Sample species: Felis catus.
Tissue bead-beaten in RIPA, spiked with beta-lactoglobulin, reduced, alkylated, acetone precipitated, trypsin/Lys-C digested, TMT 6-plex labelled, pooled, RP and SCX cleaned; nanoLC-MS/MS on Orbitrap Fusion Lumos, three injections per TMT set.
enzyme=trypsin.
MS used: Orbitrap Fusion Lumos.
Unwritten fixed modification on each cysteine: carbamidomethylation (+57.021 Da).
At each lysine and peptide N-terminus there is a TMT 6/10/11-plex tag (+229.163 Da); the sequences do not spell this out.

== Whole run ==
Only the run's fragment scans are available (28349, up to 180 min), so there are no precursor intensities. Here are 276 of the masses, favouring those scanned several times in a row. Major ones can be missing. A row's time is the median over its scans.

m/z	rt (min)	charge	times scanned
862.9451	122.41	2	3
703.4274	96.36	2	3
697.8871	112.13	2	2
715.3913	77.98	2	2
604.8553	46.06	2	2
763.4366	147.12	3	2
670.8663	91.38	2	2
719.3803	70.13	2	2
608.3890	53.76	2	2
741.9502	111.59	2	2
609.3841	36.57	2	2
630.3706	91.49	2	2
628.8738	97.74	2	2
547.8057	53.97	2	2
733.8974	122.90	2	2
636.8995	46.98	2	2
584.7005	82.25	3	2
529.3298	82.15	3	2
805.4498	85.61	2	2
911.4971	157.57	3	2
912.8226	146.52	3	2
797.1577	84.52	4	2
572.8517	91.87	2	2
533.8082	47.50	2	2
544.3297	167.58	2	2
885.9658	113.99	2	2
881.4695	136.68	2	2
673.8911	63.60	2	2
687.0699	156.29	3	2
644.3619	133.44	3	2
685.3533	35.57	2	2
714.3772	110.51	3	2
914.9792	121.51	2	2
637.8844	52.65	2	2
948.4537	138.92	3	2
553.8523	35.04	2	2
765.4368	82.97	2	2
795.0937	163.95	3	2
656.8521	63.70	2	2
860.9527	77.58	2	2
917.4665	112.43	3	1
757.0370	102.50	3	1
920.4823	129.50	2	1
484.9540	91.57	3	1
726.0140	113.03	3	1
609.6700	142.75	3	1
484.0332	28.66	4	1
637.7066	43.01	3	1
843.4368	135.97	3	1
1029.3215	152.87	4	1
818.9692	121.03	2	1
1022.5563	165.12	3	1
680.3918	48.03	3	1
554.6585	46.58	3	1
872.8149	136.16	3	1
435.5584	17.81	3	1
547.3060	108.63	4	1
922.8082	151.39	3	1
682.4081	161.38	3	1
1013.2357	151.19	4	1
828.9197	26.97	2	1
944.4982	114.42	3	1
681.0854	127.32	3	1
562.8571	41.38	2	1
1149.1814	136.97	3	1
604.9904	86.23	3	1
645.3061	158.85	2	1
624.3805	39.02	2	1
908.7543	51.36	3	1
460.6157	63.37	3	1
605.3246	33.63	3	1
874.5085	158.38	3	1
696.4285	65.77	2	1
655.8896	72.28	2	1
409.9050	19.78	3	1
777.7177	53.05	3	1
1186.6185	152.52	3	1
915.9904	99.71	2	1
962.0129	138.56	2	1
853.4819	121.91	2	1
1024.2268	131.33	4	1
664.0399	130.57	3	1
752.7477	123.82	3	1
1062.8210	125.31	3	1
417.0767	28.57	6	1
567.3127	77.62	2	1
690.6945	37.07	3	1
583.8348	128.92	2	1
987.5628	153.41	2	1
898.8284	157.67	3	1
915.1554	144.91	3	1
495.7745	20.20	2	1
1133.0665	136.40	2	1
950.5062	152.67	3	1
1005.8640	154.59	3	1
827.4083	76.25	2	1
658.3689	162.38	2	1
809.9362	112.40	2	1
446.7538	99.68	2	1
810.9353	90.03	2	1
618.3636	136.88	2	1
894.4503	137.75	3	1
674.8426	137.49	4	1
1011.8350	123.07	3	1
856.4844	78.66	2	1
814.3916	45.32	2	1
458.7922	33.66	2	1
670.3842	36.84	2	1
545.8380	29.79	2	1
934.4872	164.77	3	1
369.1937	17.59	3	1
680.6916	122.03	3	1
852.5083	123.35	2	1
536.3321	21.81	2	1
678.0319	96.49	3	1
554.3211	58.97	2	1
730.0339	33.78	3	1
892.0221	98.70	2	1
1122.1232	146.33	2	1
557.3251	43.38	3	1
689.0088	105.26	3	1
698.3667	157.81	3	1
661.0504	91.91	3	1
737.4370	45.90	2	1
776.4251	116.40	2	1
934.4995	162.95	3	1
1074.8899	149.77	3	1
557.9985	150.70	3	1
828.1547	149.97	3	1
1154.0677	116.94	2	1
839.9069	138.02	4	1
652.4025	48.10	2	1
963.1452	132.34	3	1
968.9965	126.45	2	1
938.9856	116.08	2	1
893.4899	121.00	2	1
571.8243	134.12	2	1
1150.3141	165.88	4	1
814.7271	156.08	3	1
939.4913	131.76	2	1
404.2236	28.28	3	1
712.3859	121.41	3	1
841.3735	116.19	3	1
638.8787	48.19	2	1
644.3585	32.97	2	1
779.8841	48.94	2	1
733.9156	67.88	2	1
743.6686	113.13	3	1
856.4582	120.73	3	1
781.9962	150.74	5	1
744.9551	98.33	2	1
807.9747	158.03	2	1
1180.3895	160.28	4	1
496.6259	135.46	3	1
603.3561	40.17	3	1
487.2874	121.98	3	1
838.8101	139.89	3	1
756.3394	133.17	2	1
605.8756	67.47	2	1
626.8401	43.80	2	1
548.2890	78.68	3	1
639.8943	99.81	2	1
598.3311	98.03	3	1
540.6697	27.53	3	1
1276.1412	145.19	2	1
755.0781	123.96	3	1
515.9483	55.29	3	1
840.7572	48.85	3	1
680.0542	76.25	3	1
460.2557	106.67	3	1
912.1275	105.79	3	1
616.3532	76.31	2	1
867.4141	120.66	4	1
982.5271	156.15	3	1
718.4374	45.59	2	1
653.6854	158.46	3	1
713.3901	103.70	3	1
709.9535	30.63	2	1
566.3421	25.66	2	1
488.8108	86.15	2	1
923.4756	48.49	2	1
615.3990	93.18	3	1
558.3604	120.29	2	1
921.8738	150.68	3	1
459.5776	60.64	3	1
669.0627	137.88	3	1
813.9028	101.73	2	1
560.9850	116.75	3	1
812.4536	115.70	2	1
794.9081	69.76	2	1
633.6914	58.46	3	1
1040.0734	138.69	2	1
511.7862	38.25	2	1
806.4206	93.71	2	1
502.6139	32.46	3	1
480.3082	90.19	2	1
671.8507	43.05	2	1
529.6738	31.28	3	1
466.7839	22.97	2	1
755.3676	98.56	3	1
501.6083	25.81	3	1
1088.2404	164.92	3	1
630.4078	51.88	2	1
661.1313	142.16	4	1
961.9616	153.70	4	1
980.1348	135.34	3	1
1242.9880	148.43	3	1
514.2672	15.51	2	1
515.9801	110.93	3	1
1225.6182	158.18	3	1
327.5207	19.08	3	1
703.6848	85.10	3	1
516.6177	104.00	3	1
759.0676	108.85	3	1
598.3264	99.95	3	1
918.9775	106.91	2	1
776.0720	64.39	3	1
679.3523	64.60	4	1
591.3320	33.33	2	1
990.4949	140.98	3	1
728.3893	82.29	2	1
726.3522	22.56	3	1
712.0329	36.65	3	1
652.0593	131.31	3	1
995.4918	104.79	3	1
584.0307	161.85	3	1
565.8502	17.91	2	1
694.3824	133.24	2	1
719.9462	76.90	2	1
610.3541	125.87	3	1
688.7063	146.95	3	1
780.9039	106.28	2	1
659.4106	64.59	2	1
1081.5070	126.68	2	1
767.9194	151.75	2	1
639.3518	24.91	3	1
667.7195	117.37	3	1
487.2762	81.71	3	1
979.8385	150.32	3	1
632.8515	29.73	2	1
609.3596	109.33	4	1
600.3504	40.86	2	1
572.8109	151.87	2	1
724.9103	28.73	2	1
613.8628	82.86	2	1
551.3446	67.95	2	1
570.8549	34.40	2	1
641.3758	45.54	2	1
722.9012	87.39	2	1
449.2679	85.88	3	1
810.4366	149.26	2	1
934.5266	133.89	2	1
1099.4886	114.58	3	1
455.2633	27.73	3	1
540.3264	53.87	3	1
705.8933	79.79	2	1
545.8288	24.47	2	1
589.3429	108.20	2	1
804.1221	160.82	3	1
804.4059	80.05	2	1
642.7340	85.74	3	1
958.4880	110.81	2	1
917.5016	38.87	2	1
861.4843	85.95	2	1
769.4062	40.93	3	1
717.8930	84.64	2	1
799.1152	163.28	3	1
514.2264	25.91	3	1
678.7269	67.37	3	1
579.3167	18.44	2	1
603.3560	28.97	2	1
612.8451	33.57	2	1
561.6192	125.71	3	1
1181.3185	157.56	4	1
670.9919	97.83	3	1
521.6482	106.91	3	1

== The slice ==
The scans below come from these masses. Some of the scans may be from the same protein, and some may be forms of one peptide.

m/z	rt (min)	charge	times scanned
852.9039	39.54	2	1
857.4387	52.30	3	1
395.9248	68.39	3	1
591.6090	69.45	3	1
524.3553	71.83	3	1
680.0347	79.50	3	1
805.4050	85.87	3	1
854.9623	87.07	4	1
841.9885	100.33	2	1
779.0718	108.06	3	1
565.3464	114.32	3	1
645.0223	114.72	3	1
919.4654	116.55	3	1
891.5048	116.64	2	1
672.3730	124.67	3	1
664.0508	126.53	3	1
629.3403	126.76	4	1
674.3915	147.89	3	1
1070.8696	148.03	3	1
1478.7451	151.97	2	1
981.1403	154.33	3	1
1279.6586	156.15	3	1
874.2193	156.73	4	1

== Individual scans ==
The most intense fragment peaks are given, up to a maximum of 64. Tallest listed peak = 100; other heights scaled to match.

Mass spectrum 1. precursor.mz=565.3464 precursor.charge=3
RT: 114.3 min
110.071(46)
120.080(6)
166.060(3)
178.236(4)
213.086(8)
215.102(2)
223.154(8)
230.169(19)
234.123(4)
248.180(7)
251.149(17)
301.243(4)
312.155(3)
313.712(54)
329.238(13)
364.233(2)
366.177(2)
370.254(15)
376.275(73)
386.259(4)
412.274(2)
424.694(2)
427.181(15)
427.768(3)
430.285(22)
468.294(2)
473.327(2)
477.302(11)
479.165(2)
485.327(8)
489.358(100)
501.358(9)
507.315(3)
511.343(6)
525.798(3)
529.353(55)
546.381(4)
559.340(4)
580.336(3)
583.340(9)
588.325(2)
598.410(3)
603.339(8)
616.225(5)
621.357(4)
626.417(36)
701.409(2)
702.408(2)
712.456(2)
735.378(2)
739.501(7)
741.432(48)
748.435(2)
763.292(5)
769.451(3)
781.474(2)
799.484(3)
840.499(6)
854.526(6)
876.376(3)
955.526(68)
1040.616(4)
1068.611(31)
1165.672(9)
Interpretation: VTVPDVDLHLK
Match confidence: confident, 99%
From: PDZ domain-containing protein (AHNAK, A0ABI8ARC1)
Explained peaks: [(110.071, "immonium H"), (213.086, "int. PD"), (215.102, "int. DV"), (223.154, "int. LH-CO"), (230.169, "tag ion"), (251.149, "int. LH"), (301.243, "a1+"), (312.155, "int. VPD"), (313.712, "y3++"), (329.238, "b1+"), (364.233, "int. LHL"), (366.177, "int. DLH"), (370.254, "y4++"), (376.275, "y1+"), (412.274, "b2-H2O+"), (427.181, "int. PDVD"), (427.768, "y5++"), (430.285, "b2+"), (468.294, "y6-H2O++"), (477.302, "y6++"), (489.358, "y2+"), (501.358, "a3+"), (511.343, "b3-H2O+"), (529.353, "b3+"), (559.340, "precursor-H2O+++"), (583.340, "y8++"), (603.339, "b9++"), (739.501, "y4+"), (741.432, "b5+"), (840.499, "b6+"), (854.526, "y5+"), (955.526, "b7+"), (1040.616, "a8+"), (1068.611, "b8+"), (1165.672, "y8+")]

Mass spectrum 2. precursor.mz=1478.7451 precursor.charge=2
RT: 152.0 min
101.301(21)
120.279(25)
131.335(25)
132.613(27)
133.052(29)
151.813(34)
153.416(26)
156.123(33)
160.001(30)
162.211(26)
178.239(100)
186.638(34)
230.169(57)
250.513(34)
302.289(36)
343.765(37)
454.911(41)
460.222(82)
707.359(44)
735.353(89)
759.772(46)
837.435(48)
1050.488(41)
Interpretation: DDQFLSDGQLLPDNFIAACTEK with an M+1 precursor
Match confidence: tentative, 60%
Not ruled out: anything else (tentative, 40%)
From: S-formylglutathione hydrolase (ESD, A0ABI7ZFB1), if the peptide is right
Explained peaks: [(230.169, "tag ion"), (460.222, "b2+"), (707.359, "a4+"), (735.353, "b4+"), (837.435, "y5+"), (1050.488, "b7+")]

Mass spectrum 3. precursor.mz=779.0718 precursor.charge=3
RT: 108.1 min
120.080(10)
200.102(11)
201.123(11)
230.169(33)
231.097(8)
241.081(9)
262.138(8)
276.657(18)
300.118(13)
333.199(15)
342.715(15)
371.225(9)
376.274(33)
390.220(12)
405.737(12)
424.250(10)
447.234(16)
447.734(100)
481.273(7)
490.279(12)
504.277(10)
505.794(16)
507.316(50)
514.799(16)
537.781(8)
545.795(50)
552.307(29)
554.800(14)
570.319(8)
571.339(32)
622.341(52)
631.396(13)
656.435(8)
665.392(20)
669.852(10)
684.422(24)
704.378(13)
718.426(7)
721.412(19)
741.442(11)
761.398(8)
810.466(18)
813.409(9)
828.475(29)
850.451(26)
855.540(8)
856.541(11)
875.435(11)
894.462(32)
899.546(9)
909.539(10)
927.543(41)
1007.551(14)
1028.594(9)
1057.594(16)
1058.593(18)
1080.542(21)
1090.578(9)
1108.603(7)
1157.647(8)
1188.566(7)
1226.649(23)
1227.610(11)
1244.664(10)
Interpretation: GHGAINDLTFTEEVDMK
Match confidence: confident, 99%
From: Inter-alpha-trypsin inhibitor heavy chain H3 (ITIH3, A0ABI8ADJ3)
Explained peaks: [(120.080, "immonium F"), (230.169, "tag ion"), (231.097, "int. TE"), (276.657, "b4++"), (333.199, "b5++"), (376.274, "y1+"), (390.220, "b6++"), (424.250, "b2+"), (447.734, "b7++"), (481.273, "b3+"), (504.277, "b8++"), (507.316, "y2+"), (545.795, "b9-H2O++"), (552.307, "b4+"), (554.800, "b9++"), (622.341, "y3+"), (665.392, "b5+"), (669.852, "b11-H2O++"), (704.378, "y4-NH3+"), (721.412, "y4+"), (850.451, "y5+"), (894.462, "b7+"), (1007.551, "b8+"), (1080.542, "y7+"), (1090.578, "b9-H2O+"), (1227.610, "y8+")]

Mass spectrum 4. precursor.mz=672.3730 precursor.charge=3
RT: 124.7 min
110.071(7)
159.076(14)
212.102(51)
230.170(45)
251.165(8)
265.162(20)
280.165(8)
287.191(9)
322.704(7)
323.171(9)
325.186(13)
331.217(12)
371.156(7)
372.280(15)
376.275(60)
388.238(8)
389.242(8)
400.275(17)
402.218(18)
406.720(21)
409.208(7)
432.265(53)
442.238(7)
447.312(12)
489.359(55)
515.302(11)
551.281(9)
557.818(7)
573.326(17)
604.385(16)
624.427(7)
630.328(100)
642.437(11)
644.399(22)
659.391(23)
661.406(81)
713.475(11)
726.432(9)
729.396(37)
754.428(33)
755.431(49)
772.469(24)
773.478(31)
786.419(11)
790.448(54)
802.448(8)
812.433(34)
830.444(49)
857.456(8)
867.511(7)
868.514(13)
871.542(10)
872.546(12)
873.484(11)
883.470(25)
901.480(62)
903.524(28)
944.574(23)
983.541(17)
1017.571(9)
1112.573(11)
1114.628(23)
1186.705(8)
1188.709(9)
Interpretation: GDLDVTAPNLEGDLK
Match confidence: confident, 99%
From: PDZ domain-containing protein (AHNAK, A0ABI8ARC1)
Explained peaks: [(212.102, "int. PN"), (230.170, "tag ion"), (287.191, "b1+"), (325.186, "int. PNL"), (376.275, "y1+"), (402.218, "b2+"), (489.359, "y2+"), (515.302, "b3+"), (557.818, "y8++"), (604.385, "y3+"), (630.328, "b4+"), (661.406, "y4+"), (729.396, "b5+"), (790.448, "y5+"), (802.448, "a6+"), (812.433, "b6-H2O+"), (830.444, "b6+"), (873.484, "a7+"), (883.470, "b7-H2O+"), (901.480, "b7+"), (903.524, "y6+"), (1017.571, "y7+"), (1112.573, "b9+"), (1114.628, "y8+")]

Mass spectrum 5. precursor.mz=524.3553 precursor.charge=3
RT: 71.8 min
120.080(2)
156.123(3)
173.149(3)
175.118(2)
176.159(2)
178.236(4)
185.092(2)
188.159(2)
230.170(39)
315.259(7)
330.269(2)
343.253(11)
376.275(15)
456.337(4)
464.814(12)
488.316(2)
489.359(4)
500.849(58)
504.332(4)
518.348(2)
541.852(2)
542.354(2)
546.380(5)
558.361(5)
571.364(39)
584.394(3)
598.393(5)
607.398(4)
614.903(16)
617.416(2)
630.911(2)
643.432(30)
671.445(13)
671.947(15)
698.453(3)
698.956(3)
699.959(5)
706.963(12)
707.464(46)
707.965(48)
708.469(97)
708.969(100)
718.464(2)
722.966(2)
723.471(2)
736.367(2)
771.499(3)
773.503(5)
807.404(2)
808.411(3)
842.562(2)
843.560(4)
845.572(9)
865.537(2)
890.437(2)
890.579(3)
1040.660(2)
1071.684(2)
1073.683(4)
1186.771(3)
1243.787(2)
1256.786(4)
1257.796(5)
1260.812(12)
Interpretation: ILDKPGLK
Match confidence: confident, 99%
From: a variant or close relative of NADP-dependent oxidoreductase domain-containing protein (AKR1C3, A0ABI7XTY8)
Explained peaks: [(230.170, "tag ion"), (315.259, "a1+"), (343.253, "b1+"), (376.275, "y1+"), (456.337, "b2+"), (464.814, "b4++"), (489.359, "y2+"), (500.849, "y5++"), (504.332, "b5-H2O++"), (518.348, "precursor-H2O+++"), (541.852, "b6++"), (542.354, "b6++ isotope"), (546.380, "y3+"), (558.361, "y6++"), (571.364, "b3+"), (598.393, "b7++"), (614.903, "y7++"), (643.432, "y4+")]

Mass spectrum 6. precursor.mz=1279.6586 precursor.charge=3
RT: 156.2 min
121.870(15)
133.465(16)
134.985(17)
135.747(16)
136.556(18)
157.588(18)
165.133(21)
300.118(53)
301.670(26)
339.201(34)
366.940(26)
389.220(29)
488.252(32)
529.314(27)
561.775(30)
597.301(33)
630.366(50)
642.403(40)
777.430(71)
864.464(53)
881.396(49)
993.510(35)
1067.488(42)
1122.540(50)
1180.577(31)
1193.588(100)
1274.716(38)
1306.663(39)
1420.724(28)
Interpretation: TEAVFSEEALIGVPSDIPLQSAATLSVNPCTAYR with an M+1 precursor
Match confidence: fairly confident, 90%
From: Enoyl-[acyl-carrier-protein] reductase, mitochondrial (MECR, A0ABI8A2H0)
Explained peaks: [(300.118, "int. PSD"), (339.201, "int. PLQ"), (630.366, "b4+"), (777.430, "b5+"), (864.464, "b6+"), (881.396, "y7+"), (993.510, "b7+"), (1067.488, "y9+"), (1122.540, "b8+"), (1180.577, "y10+"), (1193.588, "b9+"), (1306.663, "b10+")]

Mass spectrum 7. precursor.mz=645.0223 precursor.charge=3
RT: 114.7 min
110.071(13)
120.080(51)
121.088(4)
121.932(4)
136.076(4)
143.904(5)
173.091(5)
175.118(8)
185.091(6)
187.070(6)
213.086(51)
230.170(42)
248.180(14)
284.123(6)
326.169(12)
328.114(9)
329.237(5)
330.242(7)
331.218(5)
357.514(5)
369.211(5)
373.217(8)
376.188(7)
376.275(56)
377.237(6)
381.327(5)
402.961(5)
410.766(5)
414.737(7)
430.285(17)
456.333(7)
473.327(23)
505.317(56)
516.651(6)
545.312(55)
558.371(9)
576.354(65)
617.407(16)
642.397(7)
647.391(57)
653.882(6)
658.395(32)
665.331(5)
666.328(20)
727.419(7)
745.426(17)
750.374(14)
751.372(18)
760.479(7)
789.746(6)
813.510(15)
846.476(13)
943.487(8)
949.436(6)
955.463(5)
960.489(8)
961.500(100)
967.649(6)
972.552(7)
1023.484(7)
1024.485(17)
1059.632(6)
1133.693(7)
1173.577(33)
Interpretation: SLDLSTDPDLAAEK
Match confidence: confident, 99%
From: Angiotensinogen (AGT, A0ABI7XUA2)
Explained peaks: [(185.091, "int. DP-CO"), (213.086, "int. DP"), (230.170, "tag ion"), (326.169, "int. PDL"), (328.114, "int. DPD"), (376.275, "y1+"), (430.285, "b2+"), (505.317, "y2+"), (545.312, "b3+"), (576.354, "y3+"), (647.391, "y4+"), (658.395, "b4+"), (727.419, "b5-H2O+"), (745.426, "b5+"), (760.479, "y5+"), (846.476, "b6+"), (943.487, "b7-H2O+"), (961.500, "b7+"), (972.552, "y7+"), (1173.577, "b9+")]

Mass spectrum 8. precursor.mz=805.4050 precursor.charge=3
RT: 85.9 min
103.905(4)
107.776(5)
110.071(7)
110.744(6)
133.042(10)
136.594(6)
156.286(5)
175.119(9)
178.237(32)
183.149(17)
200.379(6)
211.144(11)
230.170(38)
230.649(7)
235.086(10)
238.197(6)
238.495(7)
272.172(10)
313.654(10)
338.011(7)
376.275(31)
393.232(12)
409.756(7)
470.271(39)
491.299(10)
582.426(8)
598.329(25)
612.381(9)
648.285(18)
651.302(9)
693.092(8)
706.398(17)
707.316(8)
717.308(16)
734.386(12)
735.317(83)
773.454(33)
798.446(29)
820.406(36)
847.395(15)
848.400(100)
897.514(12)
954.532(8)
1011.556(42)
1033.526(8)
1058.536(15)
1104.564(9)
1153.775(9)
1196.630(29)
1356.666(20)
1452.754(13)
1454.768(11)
Interpretation: EECSIPICGQGGVTVQPTPR
Match confidence: confident, 99%
From: Prothrombin (F2, A0ABI7XSQ2)
Explained peaks: [(133.042, "immonium C(cam)"), (175.119, "y1+"), (183.149, "int. IP-CO"), (211.144, "int. IP"), (230.170, "tag ion"), (272.172, "y2+"), (470.271, "y4+"), (598.329, "y5+"), (648.285, "b3+"), (707.316, "a4+"), (717.308, "b4-H2O+"), (735.317, "b4+"), (798.446, "y7+"), (820.406, "a5+"), (848.400, "b5+"), (897.514, "y8+"), (954.532, "y9+"), (1011.556, "y10+"), (1058.536, "b7+"), (1196.630, "y12+"), (1356.666, "y13+")]

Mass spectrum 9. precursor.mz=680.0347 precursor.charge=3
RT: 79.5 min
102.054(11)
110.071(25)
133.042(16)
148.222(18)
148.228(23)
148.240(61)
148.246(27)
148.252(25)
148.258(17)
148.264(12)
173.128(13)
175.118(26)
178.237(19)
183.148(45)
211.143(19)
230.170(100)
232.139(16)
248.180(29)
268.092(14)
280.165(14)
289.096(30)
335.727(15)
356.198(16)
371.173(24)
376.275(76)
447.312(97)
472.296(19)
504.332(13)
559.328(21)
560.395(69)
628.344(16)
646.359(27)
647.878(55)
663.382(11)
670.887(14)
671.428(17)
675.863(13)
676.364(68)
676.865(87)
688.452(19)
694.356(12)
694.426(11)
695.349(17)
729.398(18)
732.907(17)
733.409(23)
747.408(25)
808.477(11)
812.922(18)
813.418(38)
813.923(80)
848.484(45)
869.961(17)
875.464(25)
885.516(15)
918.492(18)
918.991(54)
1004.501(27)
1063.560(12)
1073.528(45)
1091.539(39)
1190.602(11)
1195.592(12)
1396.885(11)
Interpretation: ELSSTQESVCQLAK
Match confidence: confident, 99%
From: Huntingtin interacting protein 1 (HIP1, A0ABI7WAI4)
Explained peaks: [(102.054, "immonium E"), (133.042, "immonium C(cam)"), (230.170, "tag ion"), (376.275, "y1+"), (447.312, "y2+"), (472.296, "b2+"), (559.328, "b3+"), (560.395, "y3+"), (628.344, "b4-H2O+"), (646.359, "b4+"), (671.428, "y4-NH3+"), (688.452, "y4+"), (729.398, "b5-H2O+"), (747.408, "b5+"), (848.484, "y5+"), (875.464, "b6+"), (1004.501, "b7+"), (1073.528, "b8-H2O+"), (1091.539, "b8+"), (1190.602, "b9+")]

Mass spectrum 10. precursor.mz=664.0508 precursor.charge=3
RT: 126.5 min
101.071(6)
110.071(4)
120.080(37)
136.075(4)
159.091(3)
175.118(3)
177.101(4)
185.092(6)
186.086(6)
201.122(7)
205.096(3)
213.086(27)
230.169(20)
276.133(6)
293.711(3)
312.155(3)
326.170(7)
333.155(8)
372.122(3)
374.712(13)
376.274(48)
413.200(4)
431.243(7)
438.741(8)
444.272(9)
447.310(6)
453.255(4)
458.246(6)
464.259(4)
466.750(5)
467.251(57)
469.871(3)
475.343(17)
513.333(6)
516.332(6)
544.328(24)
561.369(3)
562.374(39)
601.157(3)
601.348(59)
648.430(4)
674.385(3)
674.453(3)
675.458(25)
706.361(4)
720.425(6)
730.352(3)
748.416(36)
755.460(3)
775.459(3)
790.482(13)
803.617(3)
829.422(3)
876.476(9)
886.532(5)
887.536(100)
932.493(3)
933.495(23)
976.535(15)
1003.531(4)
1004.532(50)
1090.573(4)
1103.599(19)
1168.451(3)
Interpretation: GSGIGFQGAVPDISVK
Match confidence: confident, 99%
From: PDZ domain-containing protein (AHNAK, A0ABI8ARC1)
Explained peaks: [(101.071, "immonium Q"), (120.080, "immonium F"), (177.101, "int. GF-CO"), (185.092, "int. PD-CO"), (186.086, "int. QG"), (201.122, "int. IS"), (205.096, "int. GF"), (213.086, "int. PD"), (230.169, "tag ion"), (276.133, "int. FQ"), (312.155, "int. VPD"), (326.170, "int. PDI"), (333.155, "int. GFQ"), (376.274, "y1+"), (413.200, "int. PDIS"), (431.243, "b3+"), (444.272, "y6++"), (475.343, "y2+"), (516.332, "a4+"), (544.328, "b4+"), (562.374, "y3+"), (601.348, "b5+"), (675.458, "y4+"), (720.425, "a6+"), (748.416, "b6+"), (790.482, "y5+"), (876.476, "b7+"), (887.536, "y6+"), (933.495, "b8+"), (976.535, "a9+"), (1004.532, "b9+"), (1103.599, "b10+")]

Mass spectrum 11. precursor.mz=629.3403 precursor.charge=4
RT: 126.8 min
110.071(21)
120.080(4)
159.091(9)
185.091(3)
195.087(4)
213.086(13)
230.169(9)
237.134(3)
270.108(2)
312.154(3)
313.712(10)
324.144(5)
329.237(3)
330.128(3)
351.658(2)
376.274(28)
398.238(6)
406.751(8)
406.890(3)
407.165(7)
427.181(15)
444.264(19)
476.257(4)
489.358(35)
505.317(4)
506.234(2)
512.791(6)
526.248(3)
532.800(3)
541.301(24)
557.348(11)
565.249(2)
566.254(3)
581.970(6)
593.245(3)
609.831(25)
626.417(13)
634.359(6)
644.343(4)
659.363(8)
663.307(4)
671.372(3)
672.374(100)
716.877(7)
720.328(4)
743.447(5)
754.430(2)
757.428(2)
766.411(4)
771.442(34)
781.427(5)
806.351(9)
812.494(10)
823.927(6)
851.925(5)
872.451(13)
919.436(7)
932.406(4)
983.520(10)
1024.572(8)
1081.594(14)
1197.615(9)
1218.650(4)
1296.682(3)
Interpretation: VDIDVPDVDVHGPDWHLK
Match confidence: confident, 99%
From: PDZ domain-containing protein (AHNAK, A0ABI8ARC1)
Explained peaks: [(110.071, "immonium H"), (159.091, "immonium W"), (185.091, "int. PD-CO"), (195.087, "int. HG"), (213.086, "int. PD"), (230.169, "tag ion"), (237.134, "int. VH"), (270.108, "int. GPD"), (312.154, "int. DVP"), (313.712, "y3++"), (324.144, "int. WH"), (329.237, "b1+"), (330.128, "int. DVD"), (376.274, "y1+"), (398.238, "y4-NH3++"), (406.751, "y4++"), (406.890, "y8+++"), (407.165, "int. HGPD"), (427.181, "int. DVPD"), (444.264, "b2+"), (489.358, "y2+"), (512.791, "y6++"), (526.248, "int. PDVDV"), (541.301, "y7++"), (557.348, "b3+"), (581.970, "y13+++"), (609.831, "y8++"), (626.417, "y3+"), (659.363, "y9++"), (663.307, "int. PDVDVH"), (672.374, "b4+"), (716.877, "y10++"), (743.447, "a5+"), (766.411, "y11++"), (771.442, "b5+"), (812.494, "y4+"), (823.927, "y12++"), (851.925, "b14++"), (872.451, "y13++"), (983.520, "b7+"), (1024.572, "y6+"), (1081.594, "y7+"), (1197.615, "b9+"), (1218.650, "y8+"), (1296.682, "b10+")]

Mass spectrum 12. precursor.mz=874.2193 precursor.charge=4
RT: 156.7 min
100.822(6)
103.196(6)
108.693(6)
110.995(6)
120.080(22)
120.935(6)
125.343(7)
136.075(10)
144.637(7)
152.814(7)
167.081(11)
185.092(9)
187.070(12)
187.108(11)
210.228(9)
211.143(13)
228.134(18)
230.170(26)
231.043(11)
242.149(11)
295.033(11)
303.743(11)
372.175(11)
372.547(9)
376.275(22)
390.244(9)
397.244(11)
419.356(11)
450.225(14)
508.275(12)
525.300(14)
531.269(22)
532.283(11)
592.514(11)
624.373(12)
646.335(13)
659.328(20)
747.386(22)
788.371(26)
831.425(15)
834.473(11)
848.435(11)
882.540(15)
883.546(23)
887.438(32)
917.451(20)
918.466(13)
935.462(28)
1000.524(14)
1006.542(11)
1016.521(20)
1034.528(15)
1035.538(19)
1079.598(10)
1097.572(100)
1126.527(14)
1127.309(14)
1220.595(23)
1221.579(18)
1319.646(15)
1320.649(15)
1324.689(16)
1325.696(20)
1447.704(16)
Interpretation: ETWTTSVGEVQPSVLQVVNLPLVEQPVCR
Match confidence: confident, 99%
From: Prothrombin (F2, A0ABI7XSQ2)
Explained peaks: [(167.081, "int. PS-H2O"), (185.092, "int. PS"), (187.070, "int. GE"), (187.108, "int. SV"), (211.143, "int. LP"), (228.134, "int. VQ"), (230.170, "tag ion"), (242.149, "int. LQ"), (397.244, "int. PSVL"), (525.300, "int. PSVLQ"), (531.269, "y4+"), (624.373, "int. PSVLQV"), (646.335, "b3+"), (659.328, "y5+"), (747.386, "b4+"), (788.371, "y6+"), (848.435, "b5+"), (887.438, "y7+"), (917.451, "b6-H2O+"), (935.462, "b6+"), (1000.524, "y8+"), (1006.542, "a7+"), (1016.521, "b7-H2O+"), (1034.528, "b7+"), (1079.598, "y19-NH3++"), (1097.572, "y9+"), (1220.595, "b9+"), (1319.646, "b10+"), (1320.649, "b10+ isotope"), (1324.689, "y11+"), (1325.696, "y11+ isotope"), (1447.704, "b11+")]

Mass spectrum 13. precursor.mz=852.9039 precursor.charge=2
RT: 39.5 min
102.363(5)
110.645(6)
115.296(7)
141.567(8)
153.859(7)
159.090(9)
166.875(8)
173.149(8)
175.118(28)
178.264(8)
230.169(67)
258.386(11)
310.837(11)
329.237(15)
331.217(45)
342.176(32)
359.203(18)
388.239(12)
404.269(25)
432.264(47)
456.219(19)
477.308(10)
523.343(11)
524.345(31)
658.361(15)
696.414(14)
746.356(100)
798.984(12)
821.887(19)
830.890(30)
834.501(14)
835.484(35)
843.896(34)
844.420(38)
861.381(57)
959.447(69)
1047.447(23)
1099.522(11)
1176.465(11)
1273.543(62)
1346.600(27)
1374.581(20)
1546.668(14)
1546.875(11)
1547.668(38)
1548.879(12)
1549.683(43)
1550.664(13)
Interpretation: TTPEADDWSNPSR
Match confidence: confident, 99%
From: Protein-serine/threonine kinase (PDK3, A0ABI7YB08)
Explained peaks: [(159.090, "immonium W"), (175.118, "y1+"), (230.169, "tag ion"), (331.217, "b1+"), (342.176, "y3-NH3+"), (359.203, "y3+"), (404.269, "a2+"), (432.264, "b2+"), (456.219, "y4-NH3+"), (658.361, "b4+"), (746.356, "y6+"), (843.896, "precursor-H2O++"), (844.420, "b6+"), (861.381, "y7+"), (959.447, "b7+"), (1047.447, "y9+"), (1273.543, "y11+"), (1346.600, "b10+"), (1374.581, "y12+")]

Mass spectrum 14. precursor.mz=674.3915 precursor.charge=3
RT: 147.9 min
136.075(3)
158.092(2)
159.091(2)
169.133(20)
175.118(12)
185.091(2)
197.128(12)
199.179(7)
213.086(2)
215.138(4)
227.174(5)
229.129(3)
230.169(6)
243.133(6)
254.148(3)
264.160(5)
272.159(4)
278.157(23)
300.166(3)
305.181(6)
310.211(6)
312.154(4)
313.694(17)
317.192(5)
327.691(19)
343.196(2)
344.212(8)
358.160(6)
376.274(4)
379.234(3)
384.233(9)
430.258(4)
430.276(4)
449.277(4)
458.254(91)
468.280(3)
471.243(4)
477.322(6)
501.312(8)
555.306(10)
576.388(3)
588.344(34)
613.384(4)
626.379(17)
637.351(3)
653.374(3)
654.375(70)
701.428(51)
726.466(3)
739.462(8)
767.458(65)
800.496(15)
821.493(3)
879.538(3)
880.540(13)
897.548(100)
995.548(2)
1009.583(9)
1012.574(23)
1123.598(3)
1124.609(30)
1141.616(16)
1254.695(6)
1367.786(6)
Interpretation: NNPVLLEDPVLSAIAAR
Match confidence: confident, 99%
From: NADP-dependent oxidoreductase domain-containing protein (AKR1C3, A0ABI7XTY8)
Explained peaks: [(158.092, "y1-NH3+"), (169.133, "int. PV-CO"), (175.118, "y1+"), (185.091, "int. DP-CO"), (197.128, "int. PV"), (199.179, "int. LL-CO"), (213.086, "int. DP"), (215.138, "int. LE-CO"), (227.174, "int. LL"), (229.129, "y2-NH3+"), (230.169, "tag ion"), (243.133, "int. LE"), (254.148, "int. LSA-H2O"), (272.159, "int. LSA"), (300.166, "y3-NH3+"), (310.211, "int. PVL"), (312.154, "int. DPV"), (317.192, "y3+"), (343.196, "int. SAIA"), (344.212, "b1+"), (358.160, "int. LED"), (430.258, "a2+"), (430.276, "y4+"), (449.277, "y9++"), (458.254, "b2+"), (468.280, "int. PVLSA"), (471.243, "int. LLED"), (501.312, "y5+"), (555.306, "b3+"), (588.344, "y6+"), (626.379, "a4+"), (637.351, "b4-NH3+"), (654.375, "b4+"), (701.428, "y7+"), (739.462, "a5+"), (767.458, "b5+"), (800.496, "y8+"), (879.538, "y9-H2O+"), (880.540, "b6+"), (897.548, "y9+"), (995.548, "y10-NH3+"), (1009.583, "b7+"), (1012.574, "y10+"), (1123.598, "y11-H2O+"), (1124.609, "b8+"), (1141.616, "y11+"), (1254.695, "y12+"), (1367.786, "y13+")]

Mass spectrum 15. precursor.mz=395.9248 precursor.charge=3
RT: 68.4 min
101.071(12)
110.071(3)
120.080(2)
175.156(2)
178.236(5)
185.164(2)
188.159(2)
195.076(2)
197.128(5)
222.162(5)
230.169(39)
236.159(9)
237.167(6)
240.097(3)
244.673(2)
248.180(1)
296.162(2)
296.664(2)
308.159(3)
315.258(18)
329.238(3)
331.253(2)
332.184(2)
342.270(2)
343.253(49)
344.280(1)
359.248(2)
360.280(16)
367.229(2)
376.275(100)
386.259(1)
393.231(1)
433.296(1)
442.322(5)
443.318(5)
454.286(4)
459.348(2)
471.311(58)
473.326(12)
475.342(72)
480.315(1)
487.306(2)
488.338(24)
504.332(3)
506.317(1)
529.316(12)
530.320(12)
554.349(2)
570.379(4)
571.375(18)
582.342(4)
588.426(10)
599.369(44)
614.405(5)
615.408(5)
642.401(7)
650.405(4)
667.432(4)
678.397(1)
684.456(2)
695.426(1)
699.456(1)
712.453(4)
Interpretation: unidentified

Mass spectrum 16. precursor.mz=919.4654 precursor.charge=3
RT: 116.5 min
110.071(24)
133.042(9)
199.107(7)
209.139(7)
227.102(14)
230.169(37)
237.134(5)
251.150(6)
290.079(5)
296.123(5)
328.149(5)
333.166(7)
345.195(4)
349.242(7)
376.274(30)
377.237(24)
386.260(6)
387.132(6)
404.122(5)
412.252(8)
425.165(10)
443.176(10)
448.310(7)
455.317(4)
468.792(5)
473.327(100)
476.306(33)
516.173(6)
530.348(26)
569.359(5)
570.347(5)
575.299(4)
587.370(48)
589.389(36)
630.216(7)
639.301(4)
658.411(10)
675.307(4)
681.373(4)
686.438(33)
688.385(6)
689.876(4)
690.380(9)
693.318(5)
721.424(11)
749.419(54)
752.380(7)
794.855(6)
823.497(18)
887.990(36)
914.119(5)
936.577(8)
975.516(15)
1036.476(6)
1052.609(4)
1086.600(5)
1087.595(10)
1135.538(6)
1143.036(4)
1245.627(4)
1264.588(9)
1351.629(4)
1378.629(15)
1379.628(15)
Interpretation: FVLCPECENPETDLHVNPK
Match confidence: confident, 99%
From: Eukaryotic translation initiation factor 5 (EIF5, A0ABI7X9P6)
Explained peaks: [(110.071, "immonium H"), (133.042, "immonium C(cam)"), (199.107, "int. PE-CO"), (209.139, "int. HV-CO"), (227.102, "int. PE"), (230.169, "tag ion"), (237.134, "int. HV"), (251.150, "int. LH"), (290.079, "int. EC"), (328.149, "int. PET"), (349.242, "a1+"), (376.274, "y1+"), (377.237, "b1+"), (387.132, "int. CPE"), (404.122, "int. CEN"), (412.252, "y5++"), (443.176, "int. PETD"), (448.310, "a2+"), (455.317, "y2-H2O+"), (468.792, "y6++"), (473.327, "y2+"), (476.306, "b2+"), (516.173, "int. PECE"), (569.359, "y3-H2O+"), (570.347, "y3-NH3+"), (587.370, "y3+"), (589.389, "b3+"), (630.216, "int. PECEN"), (686.438, "y4+"), (689.876, "y10++"), (693.318, "int. PETDLH"), (721.424, "a4+"), (749.419, "b4+"), (823.497, "y5+"), (936.577, "y6+"), (975.516, "b6+"), (1135.538, "b7+"), (1264.588, "b8+"), (1378.629, "b9+"), (1379.628, "b9+ isotope")]

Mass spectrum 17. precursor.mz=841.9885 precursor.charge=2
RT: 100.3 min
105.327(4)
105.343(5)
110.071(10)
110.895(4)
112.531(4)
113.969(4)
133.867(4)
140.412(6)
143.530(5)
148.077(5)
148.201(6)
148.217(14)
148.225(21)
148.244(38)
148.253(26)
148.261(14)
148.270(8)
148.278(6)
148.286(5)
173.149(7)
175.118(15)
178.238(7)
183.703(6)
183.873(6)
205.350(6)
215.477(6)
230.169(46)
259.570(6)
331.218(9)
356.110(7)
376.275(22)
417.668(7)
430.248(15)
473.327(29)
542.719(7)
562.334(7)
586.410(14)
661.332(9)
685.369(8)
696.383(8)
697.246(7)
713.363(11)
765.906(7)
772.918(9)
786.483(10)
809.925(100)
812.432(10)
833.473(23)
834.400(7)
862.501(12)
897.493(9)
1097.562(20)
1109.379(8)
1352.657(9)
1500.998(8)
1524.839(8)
Interpretation: AEGPEVAVDLPK
Match confidence: confident, 99%
From: PDZ domain-containing protein (AHNAK, A0ABI8ARC1)
Explained peaks: [(230.169, "tag ion"), (376.275, "y1+"), (430.248, "b2+"), (473.327, "y2+"), (586.410, "y3+"), (685.369, "a5+"), (713.363, "b5+"), (812.432, "b6+"), (833.473, "precursor-NH3++"), (1097.562, "b9+")]

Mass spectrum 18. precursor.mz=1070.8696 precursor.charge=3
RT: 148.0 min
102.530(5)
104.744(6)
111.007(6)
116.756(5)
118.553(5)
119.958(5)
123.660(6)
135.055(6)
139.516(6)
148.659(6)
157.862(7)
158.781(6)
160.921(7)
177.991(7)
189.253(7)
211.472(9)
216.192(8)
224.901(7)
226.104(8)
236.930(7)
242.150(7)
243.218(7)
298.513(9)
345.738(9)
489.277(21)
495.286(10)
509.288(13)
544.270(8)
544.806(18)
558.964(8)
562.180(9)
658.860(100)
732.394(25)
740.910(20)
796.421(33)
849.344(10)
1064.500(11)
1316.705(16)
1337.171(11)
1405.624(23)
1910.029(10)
Interpretation: IRENFQALDFQLTPEDMESLDSLNR
Match confidence: fairly confident, 90%
From: NADP-dependent oxidoreductase domain-containing protein (AKR1C3, A0ABI7XTY8)
Explained peaks: [(242.150, "int. QL"), (489.277, "y4+"), (509.288, "b6++"), (544.806, "b7++"), (658.860, "b9++"), (732.394, "b10++"), (796.421, "b11++"), (1064.500, "y9+"), (1316.705, "b9+"), (1405.624, "y12+")]

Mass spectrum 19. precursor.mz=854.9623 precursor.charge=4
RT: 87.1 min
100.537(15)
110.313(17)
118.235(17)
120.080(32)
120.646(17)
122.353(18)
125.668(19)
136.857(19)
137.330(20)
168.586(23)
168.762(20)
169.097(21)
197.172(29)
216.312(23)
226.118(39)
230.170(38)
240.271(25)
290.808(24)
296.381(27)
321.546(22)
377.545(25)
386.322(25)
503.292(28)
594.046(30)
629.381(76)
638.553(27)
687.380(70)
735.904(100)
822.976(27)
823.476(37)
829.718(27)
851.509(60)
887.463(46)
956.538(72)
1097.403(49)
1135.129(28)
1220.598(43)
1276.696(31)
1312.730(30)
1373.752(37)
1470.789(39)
Interpretation: SAVAAAQQPQTQPAAAPQPPPAQEPAIQAPVR with an M+1 precursor
Match confidence: tentative, 60%
Not ruled out: anything else (tentative, 40%)
From: AP2-associated protein kinase 1 (AAK1, A0ABI7ZE85), if the peptide is right
Explained peaks: [(230.170, "tag ion"), (629.381, "b5+"), (687.380, "y13++"), (735.904, "y14++"), (851.509, "y8+"), (956.538, "b8+"), (1276.696, "y12+"), (1373.752, "y13+")]

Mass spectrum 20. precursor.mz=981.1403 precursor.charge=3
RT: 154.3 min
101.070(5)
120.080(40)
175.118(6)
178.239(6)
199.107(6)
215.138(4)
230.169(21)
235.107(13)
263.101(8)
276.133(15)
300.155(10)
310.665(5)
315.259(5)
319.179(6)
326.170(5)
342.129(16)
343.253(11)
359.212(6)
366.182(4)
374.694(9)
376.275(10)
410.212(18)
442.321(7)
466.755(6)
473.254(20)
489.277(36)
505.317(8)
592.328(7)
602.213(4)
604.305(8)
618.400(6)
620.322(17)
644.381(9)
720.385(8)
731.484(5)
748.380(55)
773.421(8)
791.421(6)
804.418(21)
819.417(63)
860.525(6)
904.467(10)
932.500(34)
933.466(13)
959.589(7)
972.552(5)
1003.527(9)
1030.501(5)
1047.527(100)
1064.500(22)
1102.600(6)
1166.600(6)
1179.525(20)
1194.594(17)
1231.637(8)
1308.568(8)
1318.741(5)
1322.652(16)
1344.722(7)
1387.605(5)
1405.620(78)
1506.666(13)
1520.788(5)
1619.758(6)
Relative to scan 18, the neutral mass is about 269.19 Da lighter. Recurring here: that scan's y4+, y9+ and y12+. Moved by the same mass: scan 18's b9+ to 1047.527 (b7+ here).
Interpretation: ENFQALDFQLTPEDMESLDSLNR
Match confidence: confident, 99%
From: NADP-dependent oxidoreductase domain-containing protein (AKR1C3, A0ABI7XTY8)
Explained peaks: [(101.070, "immonium Q"), (120.080, "immonium F"), (175.118, "y1+"), (199.107, "int. TP"), (215.138, "int. LT"), (230.169, "tag ion"), (235.107, "int. DF-CO"), (263.101, "int. DF"), (276.133, "int. FQ"), (300.155, "int. ALD"), (342.129, "int. PED"), (359.212, "b1+"), (473.254, "b2+"), (489.277, "y4+"), (592.328, "a3+"), (602.213, "int. PEDME"), (604.305, "y5+"), (620.322, "b3+"), (720.385, "a4+"), (748.380, "b4+"), (791.421, "a5+"), (804.418, "y7+"), (819.417, "b5+"), (932.500, "b6+"), (933.466, "y8+"), (1030.501, "b7-NH3+"), (1047.527, "b7+"), (1064.500, "y9+"), (1166.600, "a8+"), (1179.525, "y10+"), (1194.594, "b8+"), (1308.568, "y11+"), (1322.652, "b9+"), (1387.605, "y12-H2O+"), (1405.620, "y12+"), (1506.666, "y13+"), (1619.758, "y14+")]

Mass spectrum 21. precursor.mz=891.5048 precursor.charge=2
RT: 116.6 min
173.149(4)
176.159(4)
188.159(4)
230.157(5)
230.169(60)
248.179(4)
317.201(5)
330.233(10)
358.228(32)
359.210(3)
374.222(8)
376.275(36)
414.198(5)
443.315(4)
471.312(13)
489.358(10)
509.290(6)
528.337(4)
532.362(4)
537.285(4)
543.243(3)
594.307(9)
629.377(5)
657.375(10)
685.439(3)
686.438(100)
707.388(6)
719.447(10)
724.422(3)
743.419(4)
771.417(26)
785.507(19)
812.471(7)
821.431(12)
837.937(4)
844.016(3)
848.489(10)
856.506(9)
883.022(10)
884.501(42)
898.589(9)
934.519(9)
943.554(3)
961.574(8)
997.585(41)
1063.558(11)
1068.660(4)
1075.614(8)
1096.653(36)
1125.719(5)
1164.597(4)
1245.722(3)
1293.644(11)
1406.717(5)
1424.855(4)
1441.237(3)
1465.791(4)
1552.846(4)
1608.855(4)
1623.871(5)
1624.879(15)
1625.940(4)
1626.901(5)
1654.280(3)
Interpretation: SGYGLNLETELK
Match confidence: confident, 99%
From: Probable imidazolonepropionase (AMDHD1, A0ABI7XUB9)
Explained peaks: [(230.169, "tag ion"), (317.201, "b1+"), (374.222, "b2+"), (376.275, "y1+"), (489.358, "y2+"), (509.290, "a3+"), (537.285, "b3+"), (594.307, "b4+"), (707.388, "b5+"), (719.447, "y4+"), (821.431, "b6+"), (848.489, "y5+"), (934.519, "b7+"), (943.554, "y6-H2O+"), (961.574, "y6+"), (1063.558, "b8+"), (1075.614, "y7+"), (1164.597, "b9+"), (1245.722, "y9+"), (1293.644, "b10+"), (1465.791, "y11+")]

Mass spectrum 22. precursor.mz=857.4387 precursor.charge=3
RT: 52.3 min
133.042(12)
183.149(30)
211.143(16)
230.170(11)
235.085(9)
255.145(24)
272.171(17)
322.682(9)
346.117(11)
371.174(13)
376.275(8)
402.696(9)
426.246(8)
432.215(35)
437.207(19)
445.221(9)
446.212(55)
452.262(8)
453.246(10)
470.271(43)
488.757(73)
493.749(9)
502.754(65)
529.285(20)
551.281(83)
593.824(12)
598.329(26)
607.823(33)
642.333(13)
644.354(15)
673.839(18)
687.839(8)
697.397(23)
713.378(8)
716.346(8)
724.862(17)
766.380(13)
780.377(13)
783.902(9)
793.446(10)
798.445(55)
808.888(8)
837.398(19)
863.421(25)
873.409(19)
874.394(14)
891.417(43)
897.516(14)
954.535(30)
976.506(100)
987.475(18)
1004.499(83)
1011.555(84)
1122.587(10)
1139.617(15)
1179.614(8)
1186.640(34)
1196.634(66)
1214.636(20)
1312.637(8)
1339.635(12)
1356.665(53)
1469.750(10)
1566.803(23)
Against scan 8, this peptide measures about 156.10 Da heavier. The peaks in common include that scan's y4+, y5+, y7+, y8+, y9+, y10+, y12+ and y13+. Moved by the same mass: that scan's b4+ to 891.417 (b5+ here), b5+ to 1004.499 (b6+ here), b7+ to 1214.636 (b8+ here).
Interpretation: REECSIPICGQGGVTVQPTPR
Match confidence: confident, 99%
From: Prothrombin (F2, A0ABI7XSQ2)
Explained peaks: [(133.042, "immonium C(cam)"), (183.149, "int. IP-CO"), (211.143, "int. IP"), (230.170, "tag ion"), (255.145, "y2-NH3+"), (272.171, "y2+"), (322.682, "b3++"), (346.117, "int. CGQ"), (371.174, "int. PIC"), (402.696, "b4++"), (437.207, "b5-H2O++"), (446.212, "b5++"), (452.262, "y4-H2O+"), (453.246, "y4-NH3+"), (470.271, "y4+"), (493.749, "b6-H2O++"), (502.754, "b6++"), (551.281, "b7++"), (598.329, "y5+"), (607.823, "b8++"), (644.354, "b3+"), (687.839, "b9++"), (697.397, "y6+"), (716.346, "b10++"), (780.377, "b11++"), (783.902, "y15++"), (798.445, "y7+"), (808.888, "b12++"), (837.398, "b13++"), (863.421, "a5+"), (873.409, "b5-H2O+"), (874.394, "b5-NH3+"), (891.417, "b5+"), (897.516, "y8+"), (954.535, "y9+"), (976.506, "a6+"), (987.475, "b6-NH3+"), (1004.499, "b6+"), (1011.555, "y10+"), (1122.587, "y11-NH3+"), (1139.617, "y11+"), (1179.614, "y12-NH3+"), (1186.640, "a8+"), (1196.634, "y12+"), (1214.636, "b8+"), (1339.635, "y13-NH3+"), (1356.665, "y13+"), (1469.750, "y14+"), (1566.803, "y15+")]

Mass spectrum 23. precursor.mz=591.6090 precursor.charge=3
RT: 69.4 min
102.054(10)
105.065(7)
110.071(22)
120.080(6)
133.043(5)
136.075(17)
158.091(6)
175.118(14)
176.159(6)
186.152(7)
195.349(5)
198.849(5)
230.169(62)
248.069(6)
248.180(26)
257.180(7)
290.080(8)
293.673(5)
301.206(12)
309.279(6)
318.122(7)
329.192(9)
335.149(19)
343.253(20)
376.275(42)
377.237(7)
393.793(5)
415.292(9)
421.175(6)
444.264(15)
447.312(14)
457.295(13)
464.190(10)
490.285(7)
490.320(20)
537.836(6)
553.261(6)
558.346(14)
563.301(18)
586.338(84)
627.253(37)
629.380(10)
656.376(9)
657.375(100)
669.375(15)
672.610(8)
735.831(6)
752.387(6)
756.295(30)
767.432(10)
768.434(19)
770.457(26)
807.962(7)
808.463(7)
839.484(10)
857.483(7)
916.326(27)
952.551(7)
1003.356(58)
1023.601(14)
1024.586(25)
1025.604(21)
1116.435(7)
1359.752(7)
Interpretation: INEALSCEYECR
Match confidence: confident, 99%
From: Family with sequence similarity 98 member B (FAM98B, A0ABI7YT72)
Explained peaks: [(102.054, "immonium E"), (133.043, "immonium C(cam)"), (136.075, "immonium Y"), (158.091, "y1-NH3+"), (175.118, "y1+"), (230.169, "tag ion"), (248.069, "int. SC"), (290.080, "int. CE"), (318.122, "y2-NH3+"), (335.149, "y2+"), (343.253, "b1+"), (457.295, "b2+"), (464.190, "y3+"), (558.346, "a3+"), (586.338, "b3+"), (627.253, "y4+"), (629.380, "a4+"), (657.375, "b4+"), (756.295, "y5+"), (770.457, "b5+"), (839.484, "b6-H2O+"), (857.483, "b6+"), (916.326, "y6+"), (1003.356, "y7+"), (1116.435, "y8+")]

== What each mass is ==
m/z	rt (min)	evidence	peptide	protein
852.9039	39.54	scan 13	TTPEADDWSNPSR	PDK3
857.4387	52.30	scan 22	REECSIPICGQGGVTVQPTPR	Prothrombin (A0ABI7XSQ2)
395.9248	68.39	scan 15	unlabelled	-
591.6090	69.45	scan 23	INEALSCEYECR	FAM98B
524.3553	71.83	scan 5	ILDKPGLK	a variant or close relative of AKR1C3
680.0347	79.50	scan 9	ELSSTQESVCQLAK	HIP1
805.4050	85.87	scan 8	EECSIPICGQGGVTVQPTPR	Prothrombin (A0ABI7XSQ2)
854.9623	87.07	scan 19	SAVAAAQQPQTQPAAAPQPPPAQEPAIQAPVR with an M+1 precursor (uncertain)	AAK1, if the peptide is right
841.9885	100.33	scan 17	AEGPEVAVDLPK	AHNAK
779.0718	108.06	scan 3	GHGAINDLTFTEEVDMK	ITIH3
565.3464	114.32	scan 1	VTVPDVDLHLK	AHNAK
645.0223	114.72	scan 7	SLDLSTDPDLAAEK	AGT
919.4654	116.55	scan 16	FVLCPECENPETDLHVNPK	EIF5
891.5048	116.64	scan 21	SGYGLNLETELK	AMDHD1
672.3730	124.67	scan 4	GDLDVTAPNLEGDLK	AHNAK
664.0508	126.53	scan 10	GSGIGFQGAVPDISVK	AHNAK
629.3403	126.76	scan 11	VDIDVPDVDVHGPDWHLK	AHNAK
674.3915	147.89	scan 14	NNPVLLEDPVLSAIAAR	AKR1C3
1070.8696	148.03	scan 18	IRENFQALDFQLTPEDMESLDSLNR	AKR1C3
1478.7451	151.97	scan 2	DDQFLSDGQLLPDNFIAACTEK with an M+1 precursor (uncertain)	ESD, if the peptide is right
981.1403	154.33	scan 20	ENFQALDFQLTPEDMESLDSLNR	AKR1C3
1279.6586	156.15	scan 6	TEAVFSEEALIGVPSDIPLQSAATLSVNPCTAYR with an M+1 precursor	MECR
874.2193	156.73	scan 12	ETWTTSVGEVQPSVLQVVNLPLVEQPVCR	Prothrombin (A0ABI7XSQ2)

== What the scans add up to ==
- Scans 1, 4, 10, 11 and 17: 5 peptides of PDZ domain-containing protein (AHNAK, A0ABI8ARC1). These scans cover residues 3418-3432, 3476-3487, 4157-4174, 4775-4785 and 5399-5414 of its 5751 residues.
- Scans 5, 14, 18 and 20: 4 peptides of NADP-dependent oxidoreductase domain-containing protein (AKR1C3, A0ABI7XTY8) or of its close relatives.
- Scans 8, 12 and 22: 3 peptides of Prothrombin (F2, A0ABI7XSQ2). These scans cover residues 179-199 and 509-537 of its 622 residues.